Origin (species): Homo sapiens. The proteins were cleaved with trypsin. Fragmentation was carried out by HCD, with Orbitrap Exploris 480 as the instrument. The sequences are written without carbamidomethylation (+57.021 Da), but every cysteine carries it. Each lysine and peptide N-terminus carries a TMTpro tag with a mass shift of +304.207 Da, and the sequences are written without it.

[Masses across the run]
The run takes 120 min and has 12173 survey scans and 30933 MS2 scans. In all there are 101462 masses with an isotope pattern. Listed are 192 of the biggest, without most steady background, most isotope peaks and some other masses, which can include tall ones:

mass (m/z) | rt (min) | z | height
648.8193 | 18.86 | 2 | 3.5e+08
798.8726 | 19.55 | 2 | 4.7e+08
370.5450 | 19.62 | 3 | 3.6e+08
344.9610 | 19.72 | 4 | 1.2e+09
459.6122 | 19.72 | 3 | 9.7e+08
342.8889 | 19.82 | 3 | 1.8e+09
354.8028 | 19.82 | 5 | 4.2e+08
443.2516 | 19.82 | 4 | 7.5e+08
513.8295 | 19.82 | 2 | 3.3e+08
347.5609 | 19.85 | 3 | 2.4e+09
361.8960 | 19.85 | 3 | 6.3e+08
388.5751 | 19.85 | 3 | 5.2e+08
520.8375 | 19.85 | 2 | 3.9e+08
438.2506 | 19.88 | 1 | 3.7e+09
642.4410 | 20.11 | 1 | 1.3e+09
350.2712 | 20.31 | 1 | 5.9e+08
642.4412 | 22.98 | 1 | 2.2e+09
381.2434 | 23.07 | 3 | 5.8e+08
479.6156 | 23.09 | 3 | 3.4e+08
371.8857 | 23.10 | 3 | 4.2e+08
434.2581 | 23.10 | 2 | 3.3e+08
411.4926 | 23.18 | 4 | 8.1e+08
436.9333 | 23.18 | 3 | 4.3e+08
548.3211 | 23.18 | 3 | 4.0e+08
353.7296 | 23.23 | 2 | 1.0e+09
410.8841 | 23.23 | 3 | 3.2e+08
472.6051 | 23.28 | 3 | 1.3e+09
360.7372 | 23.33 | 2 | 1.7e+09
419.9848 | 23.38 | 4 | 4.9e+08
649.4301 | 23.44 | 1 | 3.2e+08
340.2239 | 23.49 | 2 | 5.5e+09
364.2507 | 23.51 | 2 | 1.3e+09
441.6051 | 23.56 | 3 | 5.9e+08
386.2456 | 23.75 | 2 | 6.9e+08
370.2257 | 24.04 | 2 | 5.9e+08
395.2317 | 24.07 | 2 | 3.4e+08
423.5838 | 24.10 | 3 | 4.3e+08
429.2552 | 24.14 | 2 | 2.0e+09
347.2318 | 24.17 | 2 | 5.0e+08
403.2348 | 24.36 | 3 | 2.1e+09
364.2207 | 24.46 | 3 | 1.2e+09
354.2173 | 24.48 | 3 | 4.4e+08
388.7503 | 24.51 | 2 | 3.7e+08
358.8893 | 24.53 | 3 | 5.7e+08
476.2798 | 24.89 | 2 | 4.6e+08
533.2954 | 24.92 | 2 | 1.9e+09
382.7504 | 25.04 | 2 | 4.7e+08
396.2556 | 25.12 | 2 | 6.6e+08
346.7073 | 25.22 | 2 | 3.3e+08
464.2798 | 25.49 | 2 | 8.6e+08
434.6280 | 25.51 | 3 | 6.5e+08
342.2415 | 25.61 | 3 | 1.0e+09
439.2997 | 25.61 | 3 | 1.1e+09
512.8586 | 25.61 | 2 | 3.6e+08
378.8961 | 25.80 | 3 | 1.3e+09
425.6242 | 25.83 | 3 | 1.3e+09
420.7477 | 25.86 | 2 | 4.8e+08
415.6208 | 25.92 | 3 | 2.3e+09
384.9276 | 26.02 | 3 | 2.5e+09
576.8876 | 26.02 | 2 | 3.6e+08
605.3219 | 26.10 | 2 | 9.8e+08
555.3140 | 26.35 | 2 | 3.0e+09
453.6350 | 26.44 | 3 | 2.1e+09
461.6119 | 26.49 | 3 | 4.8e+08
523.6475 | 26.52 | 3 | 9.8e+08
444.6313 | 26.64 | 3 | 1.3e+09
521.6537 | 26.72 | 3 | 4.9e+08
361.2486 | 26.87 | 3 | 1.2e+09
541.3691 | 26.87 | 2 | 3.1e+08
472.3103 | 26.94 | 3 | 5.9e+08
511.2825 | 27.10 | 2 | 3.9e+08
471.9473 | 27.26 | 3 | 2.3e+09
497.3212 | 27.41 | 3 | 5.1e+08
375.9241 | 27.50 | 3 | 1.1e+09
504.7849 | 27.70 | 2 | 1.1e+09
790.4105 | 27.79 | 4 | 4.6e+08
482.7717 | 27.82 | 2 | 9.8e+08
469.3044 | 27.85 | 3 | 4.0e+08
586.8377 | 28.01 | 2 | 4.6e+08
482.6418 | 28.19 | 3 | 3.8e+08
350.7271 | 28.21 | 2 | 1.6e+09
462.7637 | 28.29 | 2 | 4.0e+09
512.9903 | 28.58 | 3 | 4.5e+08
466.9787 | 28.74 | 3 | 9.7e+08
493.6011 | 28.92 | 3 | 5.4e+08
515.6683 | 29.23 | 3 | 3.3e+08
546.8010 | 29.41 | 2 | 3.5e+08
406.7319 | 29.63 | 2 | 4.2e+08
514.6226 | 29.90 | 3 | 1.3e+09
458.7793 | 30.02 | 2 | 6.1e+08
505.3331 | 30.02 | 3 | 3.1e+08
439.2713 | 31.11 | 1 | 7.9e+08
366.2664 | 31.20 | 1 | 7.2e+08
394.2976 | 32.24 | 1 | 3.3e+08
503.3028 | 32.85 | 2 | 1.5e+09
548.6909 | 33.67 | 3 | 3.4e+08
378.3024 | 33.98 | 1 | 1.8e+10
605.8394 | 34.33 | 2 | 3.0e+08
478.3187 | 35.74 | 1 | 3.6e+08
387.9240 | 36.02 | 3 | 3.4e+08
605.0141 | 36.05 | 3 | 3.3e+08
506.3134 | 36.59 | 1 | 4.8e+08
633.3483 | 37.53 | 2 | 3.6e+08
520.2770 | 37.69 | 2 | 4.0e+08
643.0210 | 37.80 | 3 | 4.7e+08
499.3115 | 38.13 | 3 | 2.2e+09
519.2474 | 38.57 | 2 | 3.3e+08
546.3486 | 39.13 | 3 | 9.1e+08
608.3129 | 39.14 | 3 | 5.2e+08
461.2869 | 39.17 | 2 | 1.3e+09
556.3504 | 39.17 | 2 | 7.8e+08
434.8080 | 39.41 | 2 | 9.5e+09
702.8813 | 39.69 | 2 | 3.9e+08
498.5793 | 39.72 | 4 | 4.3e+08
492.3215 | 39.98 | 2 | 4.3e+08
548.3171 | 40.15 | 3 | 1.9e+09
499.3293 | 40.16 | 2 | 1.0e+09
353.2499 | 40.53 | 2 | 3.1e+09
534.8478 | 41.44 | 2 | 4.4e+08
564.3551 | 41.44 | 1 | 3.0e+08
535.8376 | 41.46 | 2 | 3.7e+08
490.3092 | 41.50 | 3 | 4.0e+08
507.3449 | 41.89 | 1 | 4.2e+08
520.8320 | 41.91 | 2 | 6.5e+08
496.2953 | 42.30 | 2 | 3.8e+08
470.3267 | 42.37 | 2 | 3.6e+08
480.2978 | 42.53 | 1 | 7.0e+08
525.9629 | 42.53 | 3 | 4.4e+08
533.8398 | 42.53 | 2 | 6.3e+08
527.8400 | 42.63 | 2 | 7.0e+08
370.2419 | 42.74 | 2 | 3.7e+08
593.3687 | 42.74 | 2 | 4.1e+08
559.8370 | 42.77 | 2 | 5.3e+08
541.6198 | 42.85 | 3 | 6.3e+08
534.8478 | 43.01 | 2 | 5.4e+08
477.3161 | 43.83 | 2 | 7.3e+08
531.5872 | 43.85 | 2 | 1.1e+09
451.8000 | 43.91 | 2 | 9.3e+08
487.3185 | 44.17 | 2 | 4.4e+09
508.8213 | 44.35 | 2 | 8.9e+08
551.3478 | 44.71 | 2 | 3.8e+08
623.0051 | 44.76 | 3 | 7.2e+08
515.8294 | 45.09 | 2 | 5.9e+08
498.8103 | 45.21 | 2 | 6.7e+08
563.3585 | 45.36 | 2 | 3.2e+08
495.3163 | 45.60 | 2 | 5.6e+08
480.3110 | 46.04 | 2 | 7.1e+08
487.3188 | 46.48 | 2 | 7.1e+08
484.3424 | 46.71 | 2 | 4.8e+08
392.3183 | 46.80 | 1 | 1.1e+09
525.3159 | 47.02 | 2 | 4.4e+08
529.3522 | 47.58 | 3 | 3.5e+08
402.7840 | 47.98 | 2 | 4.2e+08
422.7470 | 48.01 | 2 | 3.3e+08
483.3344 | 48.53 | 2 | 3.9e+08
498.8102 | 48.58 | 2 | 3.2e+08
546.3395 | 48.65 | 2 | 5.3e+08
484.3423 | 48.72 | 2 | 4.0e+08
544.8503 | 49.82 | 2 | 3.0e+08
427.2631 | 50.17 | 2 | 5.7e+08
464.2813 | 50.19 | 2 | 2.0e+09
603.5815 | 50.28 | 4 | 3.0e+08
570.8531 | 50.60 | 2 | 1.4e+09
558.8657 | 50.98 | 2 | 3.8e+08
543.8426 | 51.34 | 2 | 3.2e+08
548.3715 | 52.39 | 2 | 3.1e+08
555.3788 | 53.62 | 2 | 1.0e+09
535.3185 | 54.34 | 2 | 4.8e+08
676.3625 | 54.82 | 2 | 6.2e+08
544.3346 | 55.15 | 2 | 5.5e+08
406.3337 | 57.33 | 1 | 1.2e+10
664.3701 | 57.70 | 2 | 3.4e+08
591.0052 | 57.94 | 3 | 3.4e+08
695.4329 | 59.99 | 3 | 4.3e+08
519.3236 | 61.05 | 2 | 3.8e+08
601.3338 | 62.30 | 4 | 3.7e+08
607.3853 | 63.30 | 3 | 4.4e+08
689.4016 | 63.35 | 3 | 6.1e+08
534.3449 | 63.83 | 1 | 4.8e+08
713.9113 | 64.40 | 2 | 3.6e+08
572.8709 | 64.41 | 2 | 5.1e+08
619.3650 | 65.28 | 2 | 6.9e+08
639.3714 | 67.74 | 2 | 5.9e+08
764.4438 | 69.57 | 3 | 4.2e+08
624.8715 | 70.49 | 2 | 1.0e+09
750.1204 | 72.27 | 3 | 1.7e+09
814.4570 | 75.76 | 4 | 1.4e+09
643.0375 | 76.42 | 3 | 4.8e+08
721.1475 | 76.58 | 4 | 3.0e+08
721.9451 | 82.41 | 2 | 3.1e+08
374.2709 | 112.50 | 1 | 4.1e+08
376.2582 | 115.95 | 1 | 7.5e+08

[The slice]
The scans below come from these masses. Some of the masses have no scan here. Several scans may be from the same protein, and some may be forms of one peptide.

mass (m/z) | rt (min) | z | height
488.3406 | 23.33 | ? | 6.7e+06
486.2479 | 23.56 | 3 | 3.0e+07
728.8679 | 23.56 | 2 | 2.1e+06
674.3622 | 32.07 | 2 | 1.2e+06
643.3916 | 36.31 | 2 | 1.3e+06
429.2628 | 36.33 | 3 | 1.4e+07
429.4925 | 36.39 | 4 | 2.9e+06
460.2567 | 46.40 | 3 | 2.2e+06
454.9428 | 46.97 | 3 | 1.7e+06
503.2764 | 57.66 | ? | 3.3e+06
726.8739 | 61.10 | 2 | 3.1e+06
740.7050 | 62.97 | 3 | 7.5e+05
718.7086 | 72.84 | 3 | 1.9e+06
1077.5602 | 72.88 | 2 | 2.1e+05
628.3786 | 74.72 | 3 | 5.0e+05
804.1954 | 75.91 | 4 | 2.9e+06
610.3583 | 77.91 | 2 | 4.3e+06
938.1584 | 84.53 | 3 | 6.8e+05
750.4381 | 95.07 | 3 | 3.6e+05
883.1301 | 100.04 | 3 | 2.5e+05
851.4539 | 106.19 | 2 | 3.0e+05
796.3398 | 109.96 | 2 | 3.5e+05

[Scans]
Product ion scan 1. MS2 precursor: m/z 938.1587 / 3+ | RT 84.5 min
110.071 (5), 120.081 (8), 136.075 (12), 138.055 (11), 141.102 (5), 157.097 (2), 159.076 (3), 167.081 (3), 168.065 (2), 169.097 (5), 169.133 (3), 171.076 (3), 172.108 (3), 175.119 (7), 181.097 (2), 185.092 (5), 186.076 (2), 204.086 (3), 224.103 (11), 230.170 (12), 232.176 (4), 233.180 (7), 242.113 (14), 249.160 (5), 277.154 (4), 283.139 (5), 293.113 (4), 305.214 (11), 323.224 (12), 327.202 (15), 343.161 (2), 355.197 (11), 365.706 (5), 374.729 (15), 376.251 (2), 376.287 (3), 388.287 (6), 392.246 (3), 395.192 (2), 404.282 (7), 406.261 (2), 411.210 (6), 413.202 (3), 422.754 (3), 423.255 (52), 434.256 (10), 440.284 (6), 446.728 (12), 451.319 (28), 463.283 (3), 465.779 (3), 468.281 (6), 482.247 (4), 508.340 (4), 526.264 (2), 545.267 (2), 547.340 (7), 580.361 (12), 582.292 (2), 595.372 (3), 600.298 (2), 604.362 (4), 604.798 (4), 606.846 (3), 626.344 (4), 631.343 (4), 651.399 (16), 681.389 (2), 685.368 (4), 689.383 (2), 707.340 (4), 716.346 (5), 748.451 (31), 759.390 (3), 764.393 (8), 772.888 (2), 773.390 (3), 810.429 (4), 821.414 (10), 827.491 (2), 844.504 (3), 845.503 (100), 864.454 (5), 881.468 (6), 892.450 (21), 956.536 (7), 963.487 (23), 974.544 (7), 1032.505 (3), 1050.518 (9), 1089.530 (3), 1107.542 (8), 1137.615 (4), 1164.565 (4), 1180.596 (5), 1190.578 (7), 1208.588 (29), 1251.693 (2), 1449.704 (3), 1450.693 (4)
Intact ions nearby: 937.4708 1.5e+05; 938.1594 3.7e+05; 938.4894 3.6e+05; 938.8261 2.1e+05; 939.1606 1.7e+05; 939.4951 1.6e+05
Ranking:
1) ELGCGAASGTPSGILYEPPAEK (99%)
Matched peaks: 451.319 [y1]; 580.361 [y2]; 651.399 [y3]; 748.451 [y4]; 374.729 [y4++]; 845.503 [y5]; 423.255 [y5++]; 974.544 [y6]; 1137.615 [y7]; 434.256 [b1]; 547.340 [b2]; 604.362 [b3]; 764.393 [b4]; 821.414 [b5]; 892.450 [b6]; 963.487 [b7]; 1050.518 [b8]; 1107.542 [b9]; 1208.588 [b10]; 1449.704 [b13]; 827.491 [y5-H2O]; 956.536 [y6-H2O]; 1032.505 [b8-H2O]; 1089.530 [b9-H2O]; 1190.578 [b10-H2O]; 406.261 [a1]; 864.454 [a6]; 1180.596 [a10]; 141.102 [PA-CO internal]; 157.097 [PS-CO internal]; 159.076 [AS internal]; 167.081 [PS-H2O internal]; 169.097 [PA internal]; 185.092 [PS internal]; 224.103 [PSG-H2O internal]; 242.113 [PSG internal]; 249.160 [LY-CO internal]; 277.154 [LY internal]; 293.113 [YE internal]; 343.161 [SGTP internal]; 355.197 [PSGI internal]; 395.192 [EPPA internal]; 468.281 [PSGIL internal]; 631.343 [PSGILY internal]; 136.075 [Imm-Y]; 305.214 [cleaved tag]

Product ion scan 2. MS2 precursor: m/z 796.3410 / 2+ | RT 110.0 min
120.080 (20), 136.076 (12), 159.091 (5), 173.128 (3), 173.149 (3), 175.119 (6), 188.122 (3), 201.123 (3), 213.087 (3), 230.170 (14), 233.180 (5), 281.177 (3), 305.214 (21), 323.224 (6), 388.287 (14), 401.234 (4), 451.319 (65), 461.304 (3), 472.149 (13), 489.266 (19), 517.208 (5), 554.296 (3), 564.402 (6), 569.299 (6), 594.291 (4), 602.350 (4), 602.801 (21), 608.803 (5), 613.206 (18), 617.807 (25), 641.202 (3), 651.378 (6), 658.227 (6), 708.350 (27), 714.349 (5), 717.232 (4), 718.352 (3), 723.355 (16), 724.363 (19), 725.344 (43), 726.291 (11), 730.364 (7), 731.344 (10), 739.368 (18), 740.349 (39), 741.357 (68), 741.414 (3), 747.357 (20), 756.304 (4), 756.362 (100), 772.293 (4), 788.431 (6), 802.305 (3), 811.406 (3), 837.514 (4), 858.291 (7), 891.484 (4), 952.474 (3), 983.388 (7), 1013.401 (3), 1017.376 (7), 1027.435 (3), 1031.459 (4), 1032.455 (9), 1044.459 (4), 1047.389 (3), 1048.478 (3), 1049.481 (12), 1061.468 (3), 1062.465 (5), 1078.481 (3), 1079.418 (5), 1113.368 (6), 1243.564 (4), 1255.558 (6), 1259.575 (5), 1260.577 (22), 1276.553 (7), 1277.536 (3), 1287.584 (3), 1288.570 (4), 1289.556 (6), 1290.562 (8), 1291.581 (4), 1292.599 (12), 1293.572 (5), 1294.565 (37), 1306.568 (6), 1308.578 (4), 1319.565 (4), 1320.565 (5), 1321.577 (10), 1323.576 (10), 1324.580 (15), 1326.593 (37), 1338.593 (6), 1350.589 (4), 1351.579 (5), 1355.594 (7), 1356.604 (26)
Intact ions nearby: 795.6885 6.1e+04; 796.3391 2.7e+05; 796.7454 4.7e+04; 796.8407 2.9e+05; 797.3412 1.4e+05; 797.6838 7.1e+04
Ranking: no reliable match

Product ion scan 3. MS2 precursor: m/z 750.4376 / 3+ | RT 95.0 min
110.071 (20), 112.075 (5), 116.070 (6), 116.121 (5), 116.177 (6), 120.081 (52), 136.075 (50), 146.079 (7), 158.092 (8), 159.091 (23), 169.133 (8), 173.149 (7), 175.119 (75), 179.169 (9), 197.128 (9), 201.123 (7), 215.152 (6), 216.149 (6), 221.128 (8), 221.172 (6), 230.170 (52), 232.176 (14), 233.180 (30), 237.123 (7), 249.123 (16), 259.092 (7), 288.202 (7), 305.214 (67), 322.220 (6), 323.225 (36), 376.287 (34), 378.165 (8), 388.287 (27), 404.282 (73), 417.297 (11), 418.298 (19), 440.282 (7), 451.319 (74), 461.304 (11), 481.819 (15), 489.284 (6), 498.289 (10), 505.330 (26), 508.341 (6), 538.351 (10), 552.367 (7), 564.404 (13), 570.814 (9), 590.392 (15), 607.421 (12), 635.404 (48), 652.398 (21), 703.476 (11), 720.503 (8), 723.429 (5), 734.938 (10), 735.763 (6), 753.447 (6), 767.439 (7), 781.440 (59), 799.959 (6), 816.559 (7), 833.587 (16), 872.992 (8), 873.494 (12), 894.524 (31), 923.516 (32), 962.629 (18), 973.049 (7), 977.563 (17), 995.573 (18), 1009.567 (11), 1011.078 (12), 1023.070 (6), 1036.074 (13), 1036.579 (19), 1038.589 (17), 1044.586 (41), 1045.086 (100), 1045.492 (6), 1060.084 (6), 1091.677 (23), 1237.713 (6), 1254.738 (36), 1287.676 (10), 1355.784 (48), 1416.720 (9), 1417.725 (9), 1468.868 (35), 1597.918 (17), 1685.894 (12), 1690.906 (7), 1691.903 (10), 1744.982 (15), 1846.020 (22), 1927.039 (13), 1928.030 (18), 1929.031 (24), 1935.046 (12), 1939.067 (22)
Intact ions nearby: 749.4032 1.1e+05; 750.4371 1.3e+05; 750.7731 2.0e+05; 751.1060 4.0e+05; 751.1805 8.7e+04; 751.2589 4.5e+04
Ranking:
1) VTFELTYEELLKR (99%)
Matched peaks: 175.119 [y1]; 607.421 [y2]; 720.503 [y3]; 833.587 [y4]; 417.297 [y4++]; 962.629 [y5]; 481.819 [y5++]; 1091.677 [y6]; 1254.738 [y7]; 1355.784 [y8]; 1468.868 [y9]; 734.938 [y9++]; 1597.918 [y10]; 1744.982 [y11]; 872.992 [y11++]; 1846.020 [y12]; 923.516 [y12++]; 404.282 [b1]; 505.330 [b2]; 652.398 [b3]; 781.440 [b4]; 894.524 [b5]; 995.573 [b6]; 1287.676 [b8]; 1416.720 [b9]; 158.092 [y1-NH3]; 590.392 [y2-NH3]; 703.476 [y3-NH3]; 816.559 [y4-NH3]; 1237.713 [y7-NH3]; 977.563 [b6-H2O]; 376.287 [a1]; 753.447 [a4]; 221.128 [TF-CO internal]; 249.123 [TF internal]; 259.092 [EE internal]; 378.165 [TFE internal]; 120.081 [Imm-F]; 136.075 [Imm-Y]; 305.214 [cleaved tag]; 873.494 [y11++ isotope]; 1417.725 [b9 isotope]

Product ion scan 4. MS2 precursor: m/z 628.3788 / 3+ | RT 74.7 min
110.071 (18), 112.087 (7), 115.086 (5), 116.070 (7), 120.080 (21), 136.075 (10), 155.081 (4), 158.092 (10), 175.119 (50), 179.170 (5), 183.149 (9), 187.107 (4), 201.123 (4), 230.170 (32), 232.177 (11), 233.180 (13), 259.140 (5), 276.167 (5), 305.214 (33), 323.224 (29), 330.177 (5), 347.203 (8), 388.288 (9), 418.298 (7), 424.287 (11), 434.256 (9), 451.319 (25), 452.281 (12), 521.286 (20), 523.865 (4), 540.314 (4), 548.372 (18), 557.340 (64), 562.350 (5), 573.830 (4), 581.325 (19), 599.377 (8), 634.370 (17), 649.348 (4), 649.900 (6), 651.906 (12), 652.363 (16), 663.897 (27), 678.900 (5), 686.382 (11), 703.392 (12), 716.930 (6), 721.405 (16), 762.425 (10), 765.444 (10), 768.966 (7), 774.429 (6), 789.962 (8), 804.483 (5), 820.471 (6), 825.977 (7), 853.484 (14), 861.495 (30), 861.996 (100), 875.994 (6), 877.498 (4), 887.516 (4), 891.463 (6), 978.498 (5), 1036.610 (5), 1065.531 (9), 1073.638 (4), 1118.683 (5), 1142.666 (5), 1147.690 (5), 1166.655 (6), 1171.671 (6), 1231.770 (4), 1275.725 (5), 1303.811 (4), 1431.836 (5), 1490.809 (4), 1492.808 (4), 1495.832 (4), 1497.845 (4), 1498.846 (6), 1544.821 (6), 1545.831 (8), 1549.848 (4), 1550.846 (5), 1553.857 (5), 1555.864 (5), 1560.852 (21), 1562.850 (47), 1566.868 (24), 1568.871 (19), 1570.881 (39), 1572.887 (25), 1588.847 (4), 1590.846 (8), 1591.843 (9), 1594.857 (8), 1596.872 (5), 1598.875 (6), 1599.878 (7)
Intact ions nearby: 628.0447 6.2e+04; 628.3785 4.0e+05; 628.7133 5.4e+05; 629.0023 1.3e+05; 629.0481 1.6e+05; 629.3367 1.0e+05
Ranking:
1) FEALKEPLATR (99%)
Matched peaks: 175.119 [y1]; 276.167 [y2]; 347.203 [y3]; 557.340 [y5]; 686.382 [y6]; 1118.683 [y7]; 1231.770 [y8]; 651.906 [y9++]; 1431.836 [y10]; 452.281 [b1]; 581.325 [b2]; 652.363 [b3]; 765.444 [b4]; 599.377 [b5++]; 663.897 [b6++]; 768.966 [b8++]; 804.483 [b9++]; 158.092 [y1-NH3]; 259.140 [y2-NH3]; 330.177 [y3-NH3]; 540.314 [y5-NH3]; 424.287 [a1]; 112.087 [Imm-R-NH3]; 120.080 [Imm-F]; 305.214 [cleaved tag]

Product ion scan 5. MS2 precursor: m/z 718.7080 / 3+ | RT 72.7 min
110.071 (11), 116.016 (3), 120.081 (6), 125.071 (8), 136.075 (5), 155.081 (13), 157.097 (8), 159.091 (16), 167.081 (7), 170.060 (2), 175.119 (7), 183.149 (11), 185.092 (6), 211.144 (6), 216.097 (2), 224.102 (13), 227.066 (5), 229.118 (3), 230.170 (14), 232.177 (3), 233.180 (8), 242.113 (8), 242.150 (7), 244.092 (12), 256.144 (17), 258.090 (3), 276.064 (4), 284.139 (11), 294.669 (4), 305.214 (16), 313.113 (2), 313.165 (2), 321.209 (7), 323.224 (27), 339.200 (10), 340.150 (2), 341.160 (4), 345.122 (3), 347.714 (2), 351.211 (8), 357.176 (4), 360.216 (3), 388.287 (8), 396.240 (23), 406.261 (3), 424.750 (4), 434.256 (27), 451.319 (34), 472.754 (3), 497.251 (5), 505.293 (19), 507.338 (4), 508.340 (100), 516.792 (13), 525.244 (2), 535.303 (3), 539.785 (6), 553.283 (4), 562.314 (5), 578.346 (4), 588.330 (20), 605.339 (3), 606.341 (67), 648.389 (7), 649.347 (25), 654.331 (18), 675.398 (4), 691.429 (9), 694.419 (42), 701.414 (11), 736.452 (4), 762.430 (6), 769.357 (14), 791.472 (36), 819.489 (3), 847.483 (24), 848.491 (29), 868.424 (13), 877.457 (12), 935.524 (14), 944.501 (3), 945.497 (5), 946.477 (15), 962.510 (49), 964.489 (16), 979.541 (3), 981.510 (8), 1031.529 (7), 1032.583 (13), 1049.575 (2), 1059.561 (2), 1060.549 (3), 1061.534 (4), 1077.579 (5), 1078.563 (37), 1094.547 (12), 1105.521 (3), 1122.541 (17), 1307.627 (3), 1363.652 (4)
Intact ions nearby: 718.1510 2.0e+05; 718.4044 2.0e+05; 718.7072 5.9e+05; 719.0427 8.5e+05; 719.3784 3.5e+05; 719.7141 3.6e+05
Ranking:
1) EATLQDCPSGPWGK (99%)
Matched peaks: 451.319 [y1]; 508.340 [y2]; 694.419 [y3]; 347.714 [y3++]; 791.472 [y4]; 396.240 [y4++]; 848.491 [y5]; 424.750 [y5++]; 935.524 [y6]; 1032.583 [y7]; 516.792 [y7++]; 1307.627 [y9]; 434.256 [b1]; 505.293 [b2]; 606.341 [b3]; 847.483 [b5]; 962.510 [b6]; 1122.541 [b7]; 1363.652 [b10]; 339.200 [y3-NH3++]; 588.330 [b3-H2O]; 701.414 [b4-H2O]; 944.501 [b6-H2O]; 1105.521 [b7-NH3]; 406.261 [a1]; 578.346 [a3]; 819.489 [a5]; 1094.547 [a7]; 155.081 [GP internal]; 157.097 [PS-CO internal]; 167.081 [PS-H2O internal]; 185.092 [PS internal]; 216.097 [QD-CO internal]; 224.102 [PSG-H2O internal]; 242.113 [PSG internal]; 242.150 [LQ internal]; 244.092 [QD internal]; 256.144 [PW-CO internal]; 258.090 [CP internal]; 276.064 [DC internal]; 284.139 [PW internal]; 341.160 [GPW internal]; 345.122 [CPS internal]; 357.176 [LQD internal]; 525.244 [PSGPW internal]; 159.091 [Imm-W]; 305.214 [cleaved tag]

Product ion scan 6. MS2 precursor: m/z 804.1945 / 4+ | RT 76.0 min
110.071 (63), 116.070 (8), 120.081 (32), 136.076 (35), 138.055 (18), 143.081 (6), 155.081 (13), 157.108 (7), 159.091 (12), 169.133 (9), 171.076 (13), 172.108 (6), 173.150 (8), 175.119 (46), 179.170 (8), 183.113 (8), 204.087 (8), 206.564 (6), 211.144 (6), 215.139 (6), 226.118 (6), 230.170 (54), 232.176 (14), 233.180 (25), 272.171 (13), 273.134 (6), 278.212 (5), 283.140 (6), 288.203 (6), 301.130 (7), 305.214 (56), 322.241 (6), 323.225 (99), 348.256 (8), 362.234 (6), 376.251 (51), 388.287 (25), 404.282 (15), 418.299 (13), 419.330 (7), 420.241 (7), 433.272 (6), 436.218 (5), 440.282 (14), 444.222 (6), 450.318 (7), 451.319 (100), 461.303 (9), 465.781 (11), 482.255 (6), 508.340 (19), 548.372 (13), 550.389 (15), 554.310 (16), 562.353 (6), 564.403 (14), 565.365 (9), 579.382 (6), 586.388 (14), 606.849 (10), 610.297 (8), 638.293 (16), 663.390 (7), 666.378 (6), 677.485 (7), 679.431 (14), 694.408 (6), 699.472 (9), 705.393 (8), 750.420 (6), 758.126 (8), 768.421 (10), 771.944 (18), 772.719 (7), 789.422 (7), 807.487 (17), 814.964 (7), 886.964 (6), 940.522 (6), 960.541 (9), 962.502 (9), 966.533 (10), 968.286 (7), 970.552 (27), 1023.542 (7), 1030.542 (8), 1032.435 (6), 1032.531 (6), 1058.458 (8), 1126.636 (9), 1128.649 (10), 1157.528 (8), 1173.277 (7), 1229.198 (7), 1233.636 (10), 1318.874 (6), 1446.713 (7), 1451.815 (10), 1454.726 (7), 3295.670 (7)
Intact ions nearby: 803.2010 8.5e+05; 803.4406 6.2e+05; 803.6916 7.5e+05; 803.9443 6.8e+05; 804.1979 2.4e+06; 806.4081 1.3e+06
Ranking: none found

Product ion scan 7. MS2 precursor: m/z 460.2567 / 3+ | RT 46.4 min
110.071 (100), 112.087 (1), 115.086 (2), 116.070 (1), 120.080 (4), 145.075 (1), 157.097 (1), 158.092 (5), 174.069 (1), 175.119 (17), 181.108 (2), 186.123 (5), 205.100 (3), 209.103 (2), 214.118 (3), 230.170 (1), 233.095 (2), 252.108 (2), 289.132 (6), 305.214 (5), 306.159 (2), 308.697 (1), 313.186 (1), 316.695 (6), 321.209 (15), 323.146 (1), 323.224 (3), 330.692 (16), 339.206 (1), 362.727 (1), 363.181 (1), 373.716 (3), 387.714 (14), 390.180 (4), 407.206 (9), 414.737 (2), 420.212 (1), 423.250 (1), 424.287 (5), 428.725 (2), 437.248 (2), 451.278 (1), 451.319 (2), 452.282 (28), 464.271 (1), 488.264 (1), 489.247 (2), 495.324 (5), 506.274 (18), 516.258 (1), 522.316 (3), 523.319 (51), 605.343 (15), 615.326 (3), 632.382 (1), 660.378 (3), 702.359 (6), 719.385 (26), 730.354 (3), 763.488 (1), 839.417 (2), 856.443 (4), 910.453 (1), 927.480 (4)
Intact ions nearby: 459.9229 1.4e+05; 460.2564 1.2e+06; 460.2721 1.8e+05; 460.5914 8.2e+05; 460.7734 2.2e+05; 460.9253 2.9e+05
Ranking:
1) FAHNVVTMR (99%)
Matched peaks: 175.119 [y1]; 306.159 [y2]; 407.206 [y3]; 506.274 [y4]; 605.343 [y5]; 719.385 [y6]; 856.443 [y7]; 428.725 [y7++]; 927.480 [y8]; 452.282 [b1]; 523.319 [b2]; 660.378 [b3]; 330.692 [b3++]; 387.714 [b4++]; 437.248 [b5++]; 158.092 [y1-NH3]; 289.132 [y2-NH3]; 390.180 [y3-NH3]; 488.264 [y4-H2O]; 489.247 [y4-NH3]; 702.359 [y6-NH3]; 839.417 [y7-NH3]; 420.212 [y7-NH3++]; 910.453 [y8-NH3]; 424.287 [a1]; 495.324 [a2]; 632.382 [a3]; 181.108 [AH-CO internal]; 186.123 [NV-CO internal]; 205.100 [TM-CO internal]; 209.103 [AH internal]; 214.118 [NV internal]; 233.095 [TM internal]; 252.108 [HN internal]; 313.186 [NVV internal]; 323.146 [AHN internal]; 110.071 [Imm-H]; 112.087 [Imm-R-NH3]; 120.080 [Imm-F]; 305.214 [cleaved tag]

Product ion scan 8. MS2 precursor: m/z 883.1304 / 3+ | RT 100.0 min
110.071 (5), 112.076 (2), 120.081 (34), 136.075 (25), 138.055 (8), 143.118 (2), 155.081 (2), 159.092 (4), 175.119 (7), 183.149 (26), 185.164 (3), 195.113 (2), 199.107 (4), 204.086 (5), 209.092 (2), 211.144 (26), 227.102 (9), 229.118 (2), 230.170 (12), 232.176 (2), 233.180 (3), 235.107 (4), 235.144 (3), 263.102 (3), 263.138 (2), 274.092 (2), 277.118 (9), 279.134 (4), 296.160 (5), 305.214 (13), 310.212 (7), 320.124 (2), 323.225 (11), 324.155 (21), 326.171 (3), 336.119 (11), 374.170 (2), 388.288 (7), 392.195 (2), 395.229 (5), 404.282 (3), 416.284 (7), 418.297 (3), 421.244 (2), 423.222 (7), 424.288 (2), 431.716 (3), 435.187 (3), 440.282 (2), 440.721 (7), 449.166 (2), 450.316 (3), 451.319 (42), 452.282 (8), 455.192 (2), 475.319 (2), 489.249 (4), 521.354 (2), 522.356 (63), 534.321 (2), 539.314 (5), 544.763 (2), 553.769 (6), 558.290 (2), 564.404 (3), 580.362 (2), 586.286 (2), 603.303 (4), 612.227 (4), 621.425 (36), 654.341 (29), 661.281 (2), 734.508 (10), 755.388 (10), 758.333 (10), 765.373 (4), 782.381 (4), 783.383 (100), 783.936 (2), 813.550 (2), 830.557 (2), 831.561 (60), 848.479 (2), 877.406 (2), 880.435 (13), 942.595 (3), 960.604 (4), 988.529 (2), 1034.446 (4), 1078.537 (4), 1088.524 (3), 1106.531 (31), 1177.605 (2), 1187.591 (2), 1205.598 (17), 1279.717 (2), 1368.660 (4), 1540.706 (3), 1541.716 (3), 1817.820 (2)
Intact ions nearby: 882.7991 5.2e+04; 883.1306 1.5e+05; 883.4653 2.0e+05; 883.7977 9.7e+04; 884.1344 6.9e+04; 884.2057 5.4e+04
Ranking:
1) FSDEPPEVYGDFEPLVAK (99%)
Matched peaks: 451.319 [y1]; 522.356 [y2]; 621.425 [y3]; 734.508 [y4]; 831.561 [y5]; 416.284 [y5++]; 960.604 [y6]; 1279.717 [y9]; 452.282 [b1]; 539.314 [b2]; 654.341 [b3]; 783.383 [b4]; 880.435 [b5]; 1106.531 [b7]; 1205.598 [b8]; 1368.660 [b9]; 1540.706 [b11]; 942.595 [y6-H2O]; 765.373 [b4-H2O]; 1088.524 [b7-H2O]; 1187.591 [b8-H2O]; 424.288 [a1]; 755.388 [a4]; 1078.537 [a7]; 1177.605 [a8]; 183.149 [PL-CO internal]; 195.113 [PP internal]; 199.107 [EP-CO internal]; 209.092 [EP-H2O internal]; 211.144 [PL internal]; 227.102 [EP internal]; 229.118 [EV internal]; 235.107 [DF-CO internal]; 235.144 [VY-CO internal]; 263.102 [DF internal]; 263.138 [VY internal]; 277.118 [FE internal]; 310.212 [PLV internal]; 320.124 [GDF internal]; 324.155 [EPP internal]; 326.171 [PEV internal]; 336.119 [YGD internal]; 374.170 [FEP internal]; 423.222 [PPEV internal]; 435.187 [VYGD internal]; 449.166 [GDFE internal]; 586.286 [PPEVY internal]; 661.281 [PEVYGD internal]; 120.081 [Imm-F]; 136.075 [Imm-Y]; 305.214 [cleaved tag]; 1541.716 [b11 isotope]

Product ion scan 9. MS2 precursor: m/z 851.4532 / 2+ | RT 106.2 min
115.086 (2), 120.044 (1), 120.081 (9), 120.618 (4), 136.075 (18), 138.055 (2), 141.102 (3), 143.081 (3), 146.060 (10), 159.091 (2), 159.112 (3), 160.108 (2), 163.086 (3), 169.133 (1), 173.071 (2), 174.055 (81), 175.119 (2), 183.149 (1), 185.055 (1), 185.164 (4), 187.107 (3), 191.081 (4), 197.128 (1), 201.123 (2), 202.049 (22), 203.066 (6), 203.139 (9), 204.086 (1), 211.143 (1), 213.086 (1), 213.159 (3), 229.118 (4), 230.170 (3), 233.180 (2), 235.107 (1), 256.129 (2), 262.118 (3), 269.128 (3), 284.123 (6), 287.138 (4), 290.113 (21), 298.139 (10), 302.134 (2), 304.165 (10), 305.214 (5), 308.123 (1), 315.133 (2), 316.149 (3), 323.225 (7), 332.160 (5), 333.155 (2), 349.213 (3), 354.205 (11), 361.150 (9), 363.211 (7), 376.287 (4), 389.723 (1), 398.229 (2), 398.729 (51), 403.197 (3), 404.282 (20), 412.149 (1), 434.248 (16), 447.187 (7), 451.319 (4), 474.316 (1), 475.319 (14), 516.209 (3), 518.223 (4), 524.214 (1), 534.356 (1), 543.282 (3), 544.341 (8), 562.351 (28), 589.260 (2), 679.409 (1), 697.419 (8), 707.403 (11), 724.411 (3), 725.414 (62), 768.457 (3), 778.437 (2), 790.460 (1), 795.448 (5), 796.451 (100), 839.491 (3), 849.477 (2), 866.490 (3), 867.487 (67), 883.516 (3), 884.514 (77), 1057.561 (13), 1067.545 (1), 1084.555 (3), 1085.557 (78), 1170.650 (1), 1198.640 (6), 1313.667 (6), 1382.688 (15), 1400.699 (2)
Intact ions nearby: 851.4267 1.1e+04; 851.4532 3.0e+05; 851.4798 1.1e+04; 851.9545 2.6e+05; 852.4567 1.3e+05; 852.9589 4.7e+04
Ranking:
1) VASYAAW[+31.9898]IDSVLA (90%)
Matched peaks: 203.139 [y2]; 404.282 [b1]; 475.319 [b2]; 562.351 [b3]; 725.414 [b4]; 796.451 [b5]; 867.487 [b6]; 1085.557 [b7]; 1198.640 [b8]; 1313.667 [b9]; 1400.699 [b10]; 544.341 [b3-H2O]; 707.403 [b4-H2O]; 778.437 [b5-H2O]; 849.477 [b6-H2O]; 1067.545 [b7-H2O]; 1382.688 [b10-H2O]; 376.287 [a1]; 534.356 [a3]; 697.419 [a4]; 768.457 [a5]; 839.491 [a6]; 1057.561 [a7]; 1170.650 [a8]; 115.086 [AA-CO internal]; 143.081 [AA internal]; 159.112 [SV-CO internal]; 185.055 [DS-H2O internal]; 185.164 [VL-CO internal]; 187.107 [SV internal]; 201.123 [ID-CO internal]; 203.066 [DS internal]; 213.159 [VL internal]; 229.118 [ID internal]; 235.107 [YA internal]; 262.118 [AW[+31.9898]-CO internal]; 284.123 [DSV-H2O internal]; 290.113 [AW[+31.9898] internal]; 298.139 [IDS-H2O internal]; 302.134 [DSV internal]; 304.165 [W[+31.9898]I-CO internal]; 316.149 [IDS internal]; 332.160 [W[+31.9898]I internal]; 361.150 [AAW[+31.9898] internal]; 403.197 [AW[+31.9898]I internal]; 447.187 [W[+31.9898]ID internal]; 518.223 [AW[+31.9898]ID internal]; 524.214 [YAAW[+31.9898] internal]; 136.075 [Imm-Y]; 159.091 [Imm-W]; 305.214 [cleaved tag]

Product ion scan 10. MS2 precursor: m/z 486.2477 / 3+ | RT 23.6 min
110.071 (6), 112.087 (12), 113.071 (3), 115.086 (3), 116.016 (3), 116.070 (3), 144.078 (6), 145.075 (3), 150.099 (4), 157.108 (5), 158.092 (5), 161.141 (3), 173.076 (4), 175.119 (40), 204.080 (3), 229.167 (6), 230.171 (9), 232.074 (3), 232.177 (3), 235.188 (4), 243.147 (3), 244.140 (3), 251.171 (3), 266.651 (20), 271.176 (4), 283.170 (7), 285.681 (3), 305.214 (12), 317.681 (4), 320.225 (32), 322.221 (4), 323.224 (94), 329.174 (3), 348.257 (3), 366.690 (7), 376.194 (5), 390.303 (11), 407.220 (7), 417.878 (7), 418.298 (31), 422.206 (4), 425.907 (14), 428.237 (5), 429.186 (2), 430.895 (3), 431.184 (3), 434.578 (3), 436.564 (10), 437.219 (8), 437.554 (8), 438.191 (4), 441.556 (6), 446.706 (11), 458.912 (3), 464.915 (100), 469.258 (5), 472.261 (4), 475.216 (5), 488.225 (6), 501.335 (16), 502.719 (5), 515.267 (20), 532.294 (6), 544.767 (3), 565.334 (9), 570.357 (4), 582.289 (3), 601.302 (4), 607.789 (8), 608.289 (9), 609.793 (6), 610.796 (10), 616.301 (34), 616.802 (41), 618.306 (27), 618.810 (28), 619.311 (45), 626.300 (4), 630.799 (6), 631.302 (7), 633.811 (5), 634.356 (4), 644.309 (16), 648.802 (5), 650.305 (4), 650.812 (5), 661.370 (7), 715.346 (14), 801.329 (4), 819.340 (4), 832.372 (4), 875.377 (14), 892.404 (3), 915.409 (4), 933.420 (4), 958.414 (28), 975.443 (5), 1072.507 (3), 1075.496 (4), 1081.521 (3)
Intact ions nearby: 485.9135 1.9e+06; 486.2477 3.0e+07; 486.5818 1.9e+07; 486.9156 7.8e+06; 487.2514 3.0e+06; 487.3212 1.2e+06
Ranking:
1) LM[+15.9949]CAESNRR (99%)
Matched peaks: 175.119 [y1]; 532.294 [y4]; 266.651 [y4++]; 366.690 [y6++]; 892.404 [y7]; 446.706 [y7++]; 418.298 [b1]; 565.334 [b2]; 157.108 [y1-H2O]; 158.092 [y1-NH3]; 428.237 [y3-NH3]; 515.267 [y4-NH3]; 644.309 [y5-NH3]; 715.346 [y6-NH3]; 875.377 [y7-NH3]; 438.191 [y7-NH3++]; 975.443 [y8-CH4SO]; 501.335 [b2-CH4SO]; 661.370 [b3-CH4SO]; 390.303 [a1]; 464.915 [precursor-CH4SO+++]; 112.087 [Imm-R-NH3]; 305.214 [cleaved tag]

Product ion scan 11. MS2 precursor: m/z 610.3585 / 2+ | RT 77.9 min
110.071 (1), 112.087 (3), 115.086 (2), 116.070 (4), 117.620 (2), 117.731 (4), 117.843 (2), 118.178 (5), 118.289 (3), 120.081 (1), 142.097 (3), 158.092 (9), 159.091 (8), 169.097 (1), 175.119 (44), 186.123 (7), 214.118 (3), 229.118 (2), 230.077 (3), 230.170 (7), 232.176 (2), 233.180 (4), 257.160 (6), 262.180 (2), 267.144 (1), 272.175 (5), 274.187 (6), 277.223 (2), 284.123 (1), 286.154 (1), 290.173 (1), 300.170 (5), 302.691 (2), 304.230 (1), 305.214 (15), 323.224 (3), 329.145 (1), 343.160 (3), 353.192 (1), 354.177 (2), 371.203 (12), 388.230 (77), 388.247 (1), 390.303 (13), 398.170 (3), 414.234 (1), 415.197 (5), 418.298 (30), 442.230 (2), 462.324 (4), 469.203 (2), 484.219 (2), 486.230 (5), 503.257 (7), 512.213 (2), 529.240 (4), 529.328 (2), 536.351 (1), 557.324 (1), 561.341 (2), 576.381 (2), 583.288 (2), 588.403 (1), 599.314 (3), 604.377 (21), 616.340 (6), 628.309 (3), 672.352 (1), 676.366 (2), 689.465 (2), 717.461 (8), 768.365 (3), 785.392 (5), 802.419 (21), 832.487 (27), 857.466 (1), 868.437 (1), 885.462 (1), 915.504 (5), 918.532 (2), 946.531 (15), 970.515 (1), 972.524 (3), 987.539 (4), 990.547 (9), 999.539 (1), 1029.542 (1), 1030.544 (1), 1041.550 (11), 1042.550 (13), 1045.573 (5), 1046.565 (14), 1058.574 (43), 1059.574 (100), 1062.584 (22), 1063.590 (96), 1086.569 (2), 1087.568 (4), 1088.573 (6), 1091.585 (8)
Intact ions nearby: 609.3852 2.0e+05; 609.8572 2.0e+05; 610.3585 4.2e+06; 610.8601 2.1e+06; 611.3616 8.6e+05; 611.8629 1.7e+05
Ranking:
1) IWLDNVR (99%)
Matched peaks: 175.119 [y1]; 274.187 [y2]; 388.230 [y3]; 503.257 [y4]; 616.340 [y5]; 802.419 [y6]; 418.298 [b1]; 604.377 [b2]; 717.461 [b3]; 832.487 [b4]; 946.531 [b5]; 158.092 [y1-NH3]; 257.160 [y2-NH3]; 371.203 [y3-NH3]; 486.230 [y4-NH3]; 599.314 [y5-NH3]; 785.392 [y6-NH3]; 390.303 [a1]; 576.381 [a2]; 689.465 [a3]; 918.532 [a5]; 329.145 [DNV internal]; 343.160 [LDN internal]; 415.197 [WLD internal]; 442.230 [LDNV internal]; 529.240 [WLDN internal]; 112.087 [Imm-R-NH3]; 159.091 [Imm-W]; 305.214 [cleaved tag]

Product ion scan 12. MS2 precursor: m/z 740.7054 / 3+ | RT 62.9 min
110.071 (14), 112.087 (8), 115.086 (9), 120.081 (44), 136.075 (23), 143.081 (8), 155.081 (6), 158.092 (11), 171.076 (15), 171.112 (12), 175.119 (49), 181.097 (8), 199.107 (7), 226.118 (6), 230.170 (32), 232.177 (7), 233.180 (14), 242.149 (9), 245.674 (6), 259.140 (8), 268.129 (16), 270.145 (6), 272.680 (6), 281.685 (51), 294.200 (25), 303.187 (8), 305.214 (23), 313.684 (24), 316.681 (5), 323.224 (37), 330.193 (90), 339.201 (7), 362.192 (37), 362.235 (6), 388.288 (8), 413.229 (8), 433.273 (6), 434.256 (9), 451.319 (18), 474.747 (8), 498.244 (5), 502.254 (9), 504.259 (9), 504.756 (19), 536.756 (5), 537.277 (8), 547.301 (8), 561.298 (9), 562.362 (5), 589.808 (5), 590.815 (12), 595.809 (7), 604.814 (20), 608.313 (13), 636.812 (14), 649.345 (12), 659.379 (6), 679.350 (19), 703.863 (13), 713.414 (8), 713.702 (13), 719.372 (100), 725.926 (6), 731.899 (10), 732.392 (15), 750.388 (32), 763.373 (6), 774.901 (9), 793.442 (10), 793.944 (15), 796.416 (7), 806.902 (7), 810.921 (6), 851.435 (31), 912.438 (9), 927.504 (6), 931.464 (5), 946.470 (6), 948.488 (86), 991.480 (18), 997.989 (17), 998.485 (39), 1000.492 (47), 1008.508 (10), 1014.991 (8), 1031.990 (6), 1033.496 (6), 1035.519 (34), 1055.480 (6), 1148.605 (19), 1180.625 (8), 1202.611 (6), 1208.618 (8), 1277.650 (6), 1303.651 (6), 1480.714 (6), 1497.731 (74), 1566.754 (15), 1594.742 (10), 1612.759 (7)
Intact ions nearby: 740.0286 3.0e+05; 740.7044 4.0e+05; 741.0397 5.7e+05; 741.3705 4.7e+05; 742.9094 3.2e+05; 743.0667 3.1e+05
Ranking:
1) M[+15.9949]RN[+0.9840]GYELSPTAAANFTR (99%)
Matched peaks: 175.119 [y1]; 537.277 [y4]; 608.313 [y5]; 679.350 [y6]; 750.388 [y7]; 851.435 [y8]; 948.488 [y9]; 474.747 [y9++]; 1035.519 [y10]; 1148.605 [y11]; 1277.650 [y12]; 1497.731 [y14]; 1612.759 [y15]; 362.192 [b3++]; 536.756 [b6++]; 636.812 [b8++]; 806.902 [b12++]; 158.092 [y1-NH3]; 259.140 [y2-NH3]; 931.464 [y9-NH3]; 1480.714 [y14-NH3]; 1594.742 [y15-H2O]; 659.379 [b3-CH4SO]; 763.373 [b4-NH3]; 1008.508 [b6-CH4SO]; 1055.480 [b6-NH3]; 1208.618 [b8-CH4SO]; 1014.991 [b16-NH3++]; 719.372 [precursor-CH4SO+++]; 270.145 [PTA internal]; 112.087 [Imm-R-NH3]; 120.081 [Imm-F]; 136.075 [Imm-Y]; 305.214 [cleaved tag]

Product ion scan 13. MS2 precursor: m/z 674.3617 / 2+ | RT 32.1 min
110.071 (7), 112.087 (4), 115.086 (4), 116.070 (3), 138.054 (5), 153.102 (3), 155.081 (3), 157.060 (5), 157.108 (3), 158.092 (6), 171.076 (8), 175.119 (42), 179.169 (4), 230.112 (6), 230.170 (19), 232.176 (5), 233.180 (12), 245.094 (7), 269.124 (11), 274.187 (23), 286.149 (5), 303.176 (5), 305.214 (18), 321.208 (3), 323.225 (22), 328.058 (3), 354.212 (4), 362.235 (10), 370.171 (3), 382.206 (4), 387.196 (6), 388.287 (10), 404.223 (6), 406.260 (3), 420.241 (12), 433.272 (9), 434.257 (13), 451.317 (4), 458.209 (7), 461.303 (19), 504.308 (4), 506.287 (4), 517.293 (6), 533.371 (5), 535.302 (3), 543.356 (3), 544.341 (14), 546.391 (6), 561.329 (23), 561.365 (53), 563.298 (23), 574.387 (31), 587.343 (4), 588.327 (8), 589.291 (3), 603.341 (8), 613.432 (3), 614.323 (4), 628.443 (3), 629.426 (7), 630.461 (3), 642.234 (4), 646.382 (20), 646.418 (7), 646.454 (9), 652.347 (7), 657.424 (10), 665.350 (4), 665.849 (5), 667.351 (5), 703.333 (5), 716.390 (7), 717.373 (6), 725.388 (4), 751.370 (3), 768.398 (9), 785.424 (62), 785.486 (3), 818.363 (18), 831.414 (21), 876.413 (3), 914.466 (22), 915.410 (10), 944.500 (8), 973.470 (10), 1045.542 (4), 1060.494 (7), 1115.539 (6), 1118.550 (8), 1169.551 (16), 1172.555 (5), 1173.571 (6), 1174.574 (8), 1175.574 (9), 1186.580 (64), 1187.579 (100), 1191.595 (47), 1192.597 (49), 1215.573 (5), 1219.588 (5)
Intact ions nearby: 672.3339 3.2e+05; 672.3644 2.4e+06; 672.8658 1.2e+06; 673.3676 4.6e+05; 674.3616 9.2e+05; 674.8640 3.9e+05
Ranking:
1) EEPGNITQR (99%)
Matched peaks: 175.119 [y1]; 303.176 [y2]; 404.223 [y3]; 785.424 [y7]; 914.466 [y8]; 434.257 [b1]; 563.298 [b2]; 717.373 [b4]; 831.414 [b5]; 944.500 [b6]; 1045.542 [b7]; 157.108 [y1-H2O]; 158.092 [y1-NH3]; 286.149 [y2-NH3]; 387.196 [y3-NH3]; 614.323 [y5-NH3]; 768.398 [y7-NH3]; 406.260 [a1]; 535.302 [a2]; 665.350 [precursor-H2O++]; 665.849 [precursor-NH3++]; 269.124 [PGN internal]; 382.206 [PGNI internal]; 112.087 [Imm-R-NH3]; 305.214 [cleaved tag]

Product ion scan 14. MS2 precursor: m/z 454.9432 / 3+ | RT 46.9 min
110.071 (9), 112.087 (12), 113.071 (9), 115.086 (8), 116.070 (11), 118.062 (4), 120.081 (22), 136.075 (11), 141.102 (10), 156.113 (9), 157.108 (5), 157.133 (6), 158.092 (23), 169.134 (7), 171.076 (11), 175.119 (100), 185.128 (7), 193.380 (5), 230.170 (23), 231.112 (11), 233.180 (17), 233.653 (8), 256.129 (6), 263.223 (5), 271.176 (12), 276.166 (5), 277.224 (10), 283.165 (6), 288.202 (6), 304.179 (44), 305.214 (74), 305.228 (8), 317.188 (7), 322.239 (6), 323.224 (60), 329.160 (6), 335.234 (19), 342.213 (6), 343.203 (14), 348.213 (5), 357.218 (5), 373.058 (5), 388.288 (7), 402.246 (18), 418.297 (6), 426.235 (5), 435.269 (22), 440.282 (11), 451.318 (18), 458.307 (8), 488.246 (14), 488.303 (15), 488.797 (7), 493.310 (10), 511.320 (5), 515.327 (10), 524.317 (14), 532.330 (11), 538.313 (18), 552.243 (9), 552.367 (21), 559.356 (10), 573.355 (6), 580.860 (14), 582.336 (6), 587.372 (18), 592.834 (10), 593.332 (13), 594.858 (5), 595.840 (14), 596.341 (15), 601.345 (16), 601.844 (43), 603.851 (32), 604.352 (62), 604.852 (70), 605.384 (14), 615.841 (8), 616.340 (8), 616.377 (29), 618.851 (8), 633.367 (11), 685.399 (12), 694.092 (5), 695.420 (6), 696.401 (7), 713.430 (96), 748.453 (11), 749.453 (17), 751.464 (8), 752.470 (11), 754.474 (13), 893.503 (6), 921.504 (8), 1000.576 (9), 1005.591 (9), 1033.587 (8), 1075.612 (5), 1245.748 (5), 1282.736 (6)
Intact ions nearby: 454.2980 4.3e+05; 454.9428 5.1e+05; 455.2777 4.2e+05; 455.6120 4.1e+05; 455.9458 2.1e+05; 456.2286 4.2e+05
Ranking: unknown

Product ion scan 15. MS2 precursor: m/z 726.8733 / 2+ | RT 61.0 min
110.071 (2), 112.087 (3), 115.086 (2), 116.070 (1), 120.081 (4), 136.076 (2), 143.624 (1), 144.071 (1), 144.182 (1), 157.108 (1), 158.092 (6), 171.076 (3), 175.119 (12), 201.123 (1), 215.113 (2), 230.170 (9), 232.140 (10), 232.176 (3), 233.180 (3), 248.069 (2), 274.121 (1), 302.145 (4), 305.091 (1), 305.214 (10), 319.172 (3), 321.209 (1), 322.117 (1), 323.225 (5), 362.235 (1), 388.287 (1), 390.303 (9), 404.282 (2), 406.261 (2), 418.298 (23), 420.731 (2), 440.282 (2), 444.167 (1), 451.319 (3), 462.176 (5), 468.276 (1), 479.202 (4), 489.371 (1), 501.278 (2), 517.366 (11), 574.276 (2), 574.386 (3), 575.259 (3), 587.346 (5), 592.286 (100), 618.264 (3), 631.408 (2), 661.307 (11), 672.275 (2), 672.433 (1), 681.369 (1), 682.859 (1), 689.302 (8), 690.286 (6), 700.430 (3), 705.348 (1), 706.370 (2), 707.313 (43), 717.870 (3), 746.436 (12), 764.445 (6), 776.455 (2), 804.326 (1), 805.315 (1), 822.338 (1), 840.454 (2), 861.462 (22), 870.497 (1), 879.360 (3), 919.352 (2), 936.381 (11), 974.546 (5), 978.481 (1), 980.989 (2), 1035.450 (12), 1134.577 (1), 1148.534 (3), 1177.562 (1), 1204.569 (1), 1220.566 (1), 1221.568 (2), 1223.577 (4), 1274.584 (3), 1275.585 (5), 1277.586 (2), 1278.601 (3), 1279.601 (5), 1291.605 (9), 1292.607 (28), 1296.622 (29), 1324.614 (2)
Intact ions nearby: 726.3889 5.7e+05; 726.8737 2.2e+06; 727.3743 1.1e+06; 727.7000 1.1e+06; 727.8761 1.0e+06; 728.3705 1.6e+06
Ranking:
1) LVGGDN[+0.9840]LCSGR (99%)
Matched peaks: 175.119 [y1]; 232.140 [y2]; 319.172 [y3]; 479.202 [y4]; 592.286 [y5]; 707.313 [y6]; 822.338 [y7]; 879.360 [y8]; 936.381 [y9]; 1035.450 [y10]; 418.298 [b1]; 517.366 [b2]; 574.386 [b3]; 631.408 [b4]; 746.436 [b5]; 861.462 [b6]; 974.546 [b7]; 1134.577 [b8]; 157.108 [y1-H2O]; 158.092 [y1-NH3]; 215.113 [y2-NH3]; 302.145 [y3-NH3]; 462.176 [y4-NH3]; 574.276 [y5-H2O]; 575.259 [y5-NH3]; 689.302 [y6-H2O]; 690.286 [y6-NH3]; 804.326 [y7-H2O]; 805.315 [y7-NH3]; 919.352 [y9-NH3]; 390.303 [a1]; 489.371 [a2]; 717.870 [precursor-H2O++]; 248.069 [CS internal]; 274.121 [LC internal]; 305.091 [CSG internal]; 112.087 [Imm-R-NH3]; 305.214 [cleaved tag]

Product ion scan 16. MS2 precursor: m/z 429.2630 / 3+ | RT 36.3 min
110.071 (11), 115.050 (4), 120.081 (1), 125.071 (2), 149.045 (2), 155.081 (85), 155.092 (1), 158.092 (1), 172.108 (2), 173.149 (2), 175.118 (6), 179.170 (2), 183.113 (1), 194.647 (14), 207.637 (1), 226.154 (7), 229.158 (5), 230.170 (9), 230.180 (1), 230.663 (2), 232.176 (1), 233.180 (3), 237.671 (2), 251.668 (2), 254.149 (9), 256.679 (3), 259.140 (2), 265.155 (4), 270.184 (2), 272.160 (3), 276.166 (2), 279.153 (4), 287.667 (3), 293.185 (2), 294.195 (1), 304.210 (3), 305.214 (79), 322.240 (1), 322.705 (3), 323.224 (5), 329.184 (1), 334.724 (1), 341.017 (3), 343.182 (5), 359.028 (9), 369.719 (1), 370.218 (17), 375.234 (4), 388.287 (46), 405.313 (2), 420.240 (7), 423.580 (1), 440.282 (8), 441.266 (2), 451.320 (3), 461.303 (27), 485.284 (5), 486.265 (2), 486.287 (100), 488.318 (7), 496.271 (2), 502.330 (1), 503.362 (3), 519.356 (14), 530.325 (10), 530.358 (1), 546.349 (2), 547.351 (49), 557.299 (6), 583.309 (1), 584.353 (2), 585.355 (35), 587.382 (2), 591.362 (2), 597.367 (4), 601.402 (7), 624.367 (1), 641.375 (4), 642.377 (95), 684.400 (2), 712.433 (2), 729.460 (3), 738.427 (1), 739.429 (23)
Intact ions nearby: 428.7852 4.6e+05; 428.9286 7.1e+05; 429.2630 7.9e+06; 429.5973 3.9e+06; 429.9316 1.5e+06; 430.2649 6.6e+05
Ranking:
1) N[+0.9840]HQLIVTR (85%)
2) something unlisted (15%)
Matched peaks: 175.118 [y1]; 276.166 [y2]; 375.234 [y3]; 488.318 [y4]; 601.402 [y5]; 729.460 [y6]; 420.240 [b1]; 557.299 [b2]; 279.153 [b2++]; 343.182 [b3++]; 158.092 [y1-NH3]; 259.140 [y2-NH3]; 712.433 [y6-NH3]; 423.580 [precursor-NH3+++]; 110.071 [Imm-H]; 305.214 [cleaved tag]

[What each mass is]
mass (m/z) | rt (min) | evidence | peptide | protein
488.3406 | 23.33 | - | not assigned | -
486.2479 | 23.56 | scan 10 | LM[+15.9949]CAESNRR | CFD
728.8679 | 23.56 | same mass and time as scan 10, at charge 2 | LM[+15.9949]CAESNRR | CFD
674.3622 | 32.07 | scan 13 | EEPGNITQR | SPTA1
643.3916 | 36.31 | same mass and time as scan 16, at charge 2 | N[+0.9840]HQLIVTR | ITIH3
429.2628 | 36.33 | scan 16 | N[+0.9840]HQLIVTR | ITIH3
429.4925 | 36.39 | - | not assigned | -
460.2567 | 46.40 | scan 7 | FAHNVVTMR | ITIH3
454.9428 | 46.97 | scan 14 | not assigned | -
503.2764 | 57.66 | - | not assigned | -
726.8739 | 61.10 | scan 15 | LVGGDN[+0.9840]LCSGR | CD5L
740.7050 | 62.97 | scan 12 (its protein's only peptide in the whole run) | M[+15.9949]RN[+0.9840]GYELSPTAAANFTR | PSMB2 (rests on one peptide)
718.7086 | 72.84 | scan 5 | EATLQDCPSGPWGK | CD5L
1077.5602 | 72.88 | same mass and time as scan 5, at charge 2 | EATLQDCPSGPWGK | CD5L
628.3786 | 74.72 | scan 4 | FEALKEPLATR | SPTA1
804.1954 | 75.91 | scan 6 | not assigned | -
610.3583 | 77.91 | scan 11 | IWLDNVR | CD5L (or a close relative)
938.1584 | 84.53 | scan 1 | ELGCGAASGTPSGILYEPPAEK | CD5L
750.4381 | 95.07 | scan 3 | VTFELTYEELLKR | ITIH3
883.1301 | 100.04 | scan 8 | FSDEPPEVYGDFEPLVAK | TOR1AIP1
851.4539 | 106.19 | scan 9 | VASYAAW[+31.9898]IDSVLA | CFD
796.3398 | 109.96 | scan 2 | not assigned | -

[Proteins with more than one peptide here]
- Scans 1, 5, 11 and 15: 4 peptides of CD5 antigen-like (CD5L, O43866). These scans cover residues 64-85, 212-225, 246-256 and 308-314 of its 347 residues. 1 of the peptides could also come from a close relative.
- Scans 3, 7 and 16: 3 peptides of Inter-alpha-trypsin inhibitor heavy chain H3 (ITIH3, Q06033). These scans cover residues 58-66, 150-162 and 841-848 of its 890 residues.
- Scans 4 and 13: 2 peptides of Spectrin alpha chain, erythrocytic 1 (SPTA1, P02549). These scans cover residues 775-785 and 1048-1056 of its 2419 residues.
- Scans 9 and 10: 2 peptides of Complement factor D (CFD, P00746). These scans cover residues 193-201 and 241-253 of its 253 residues.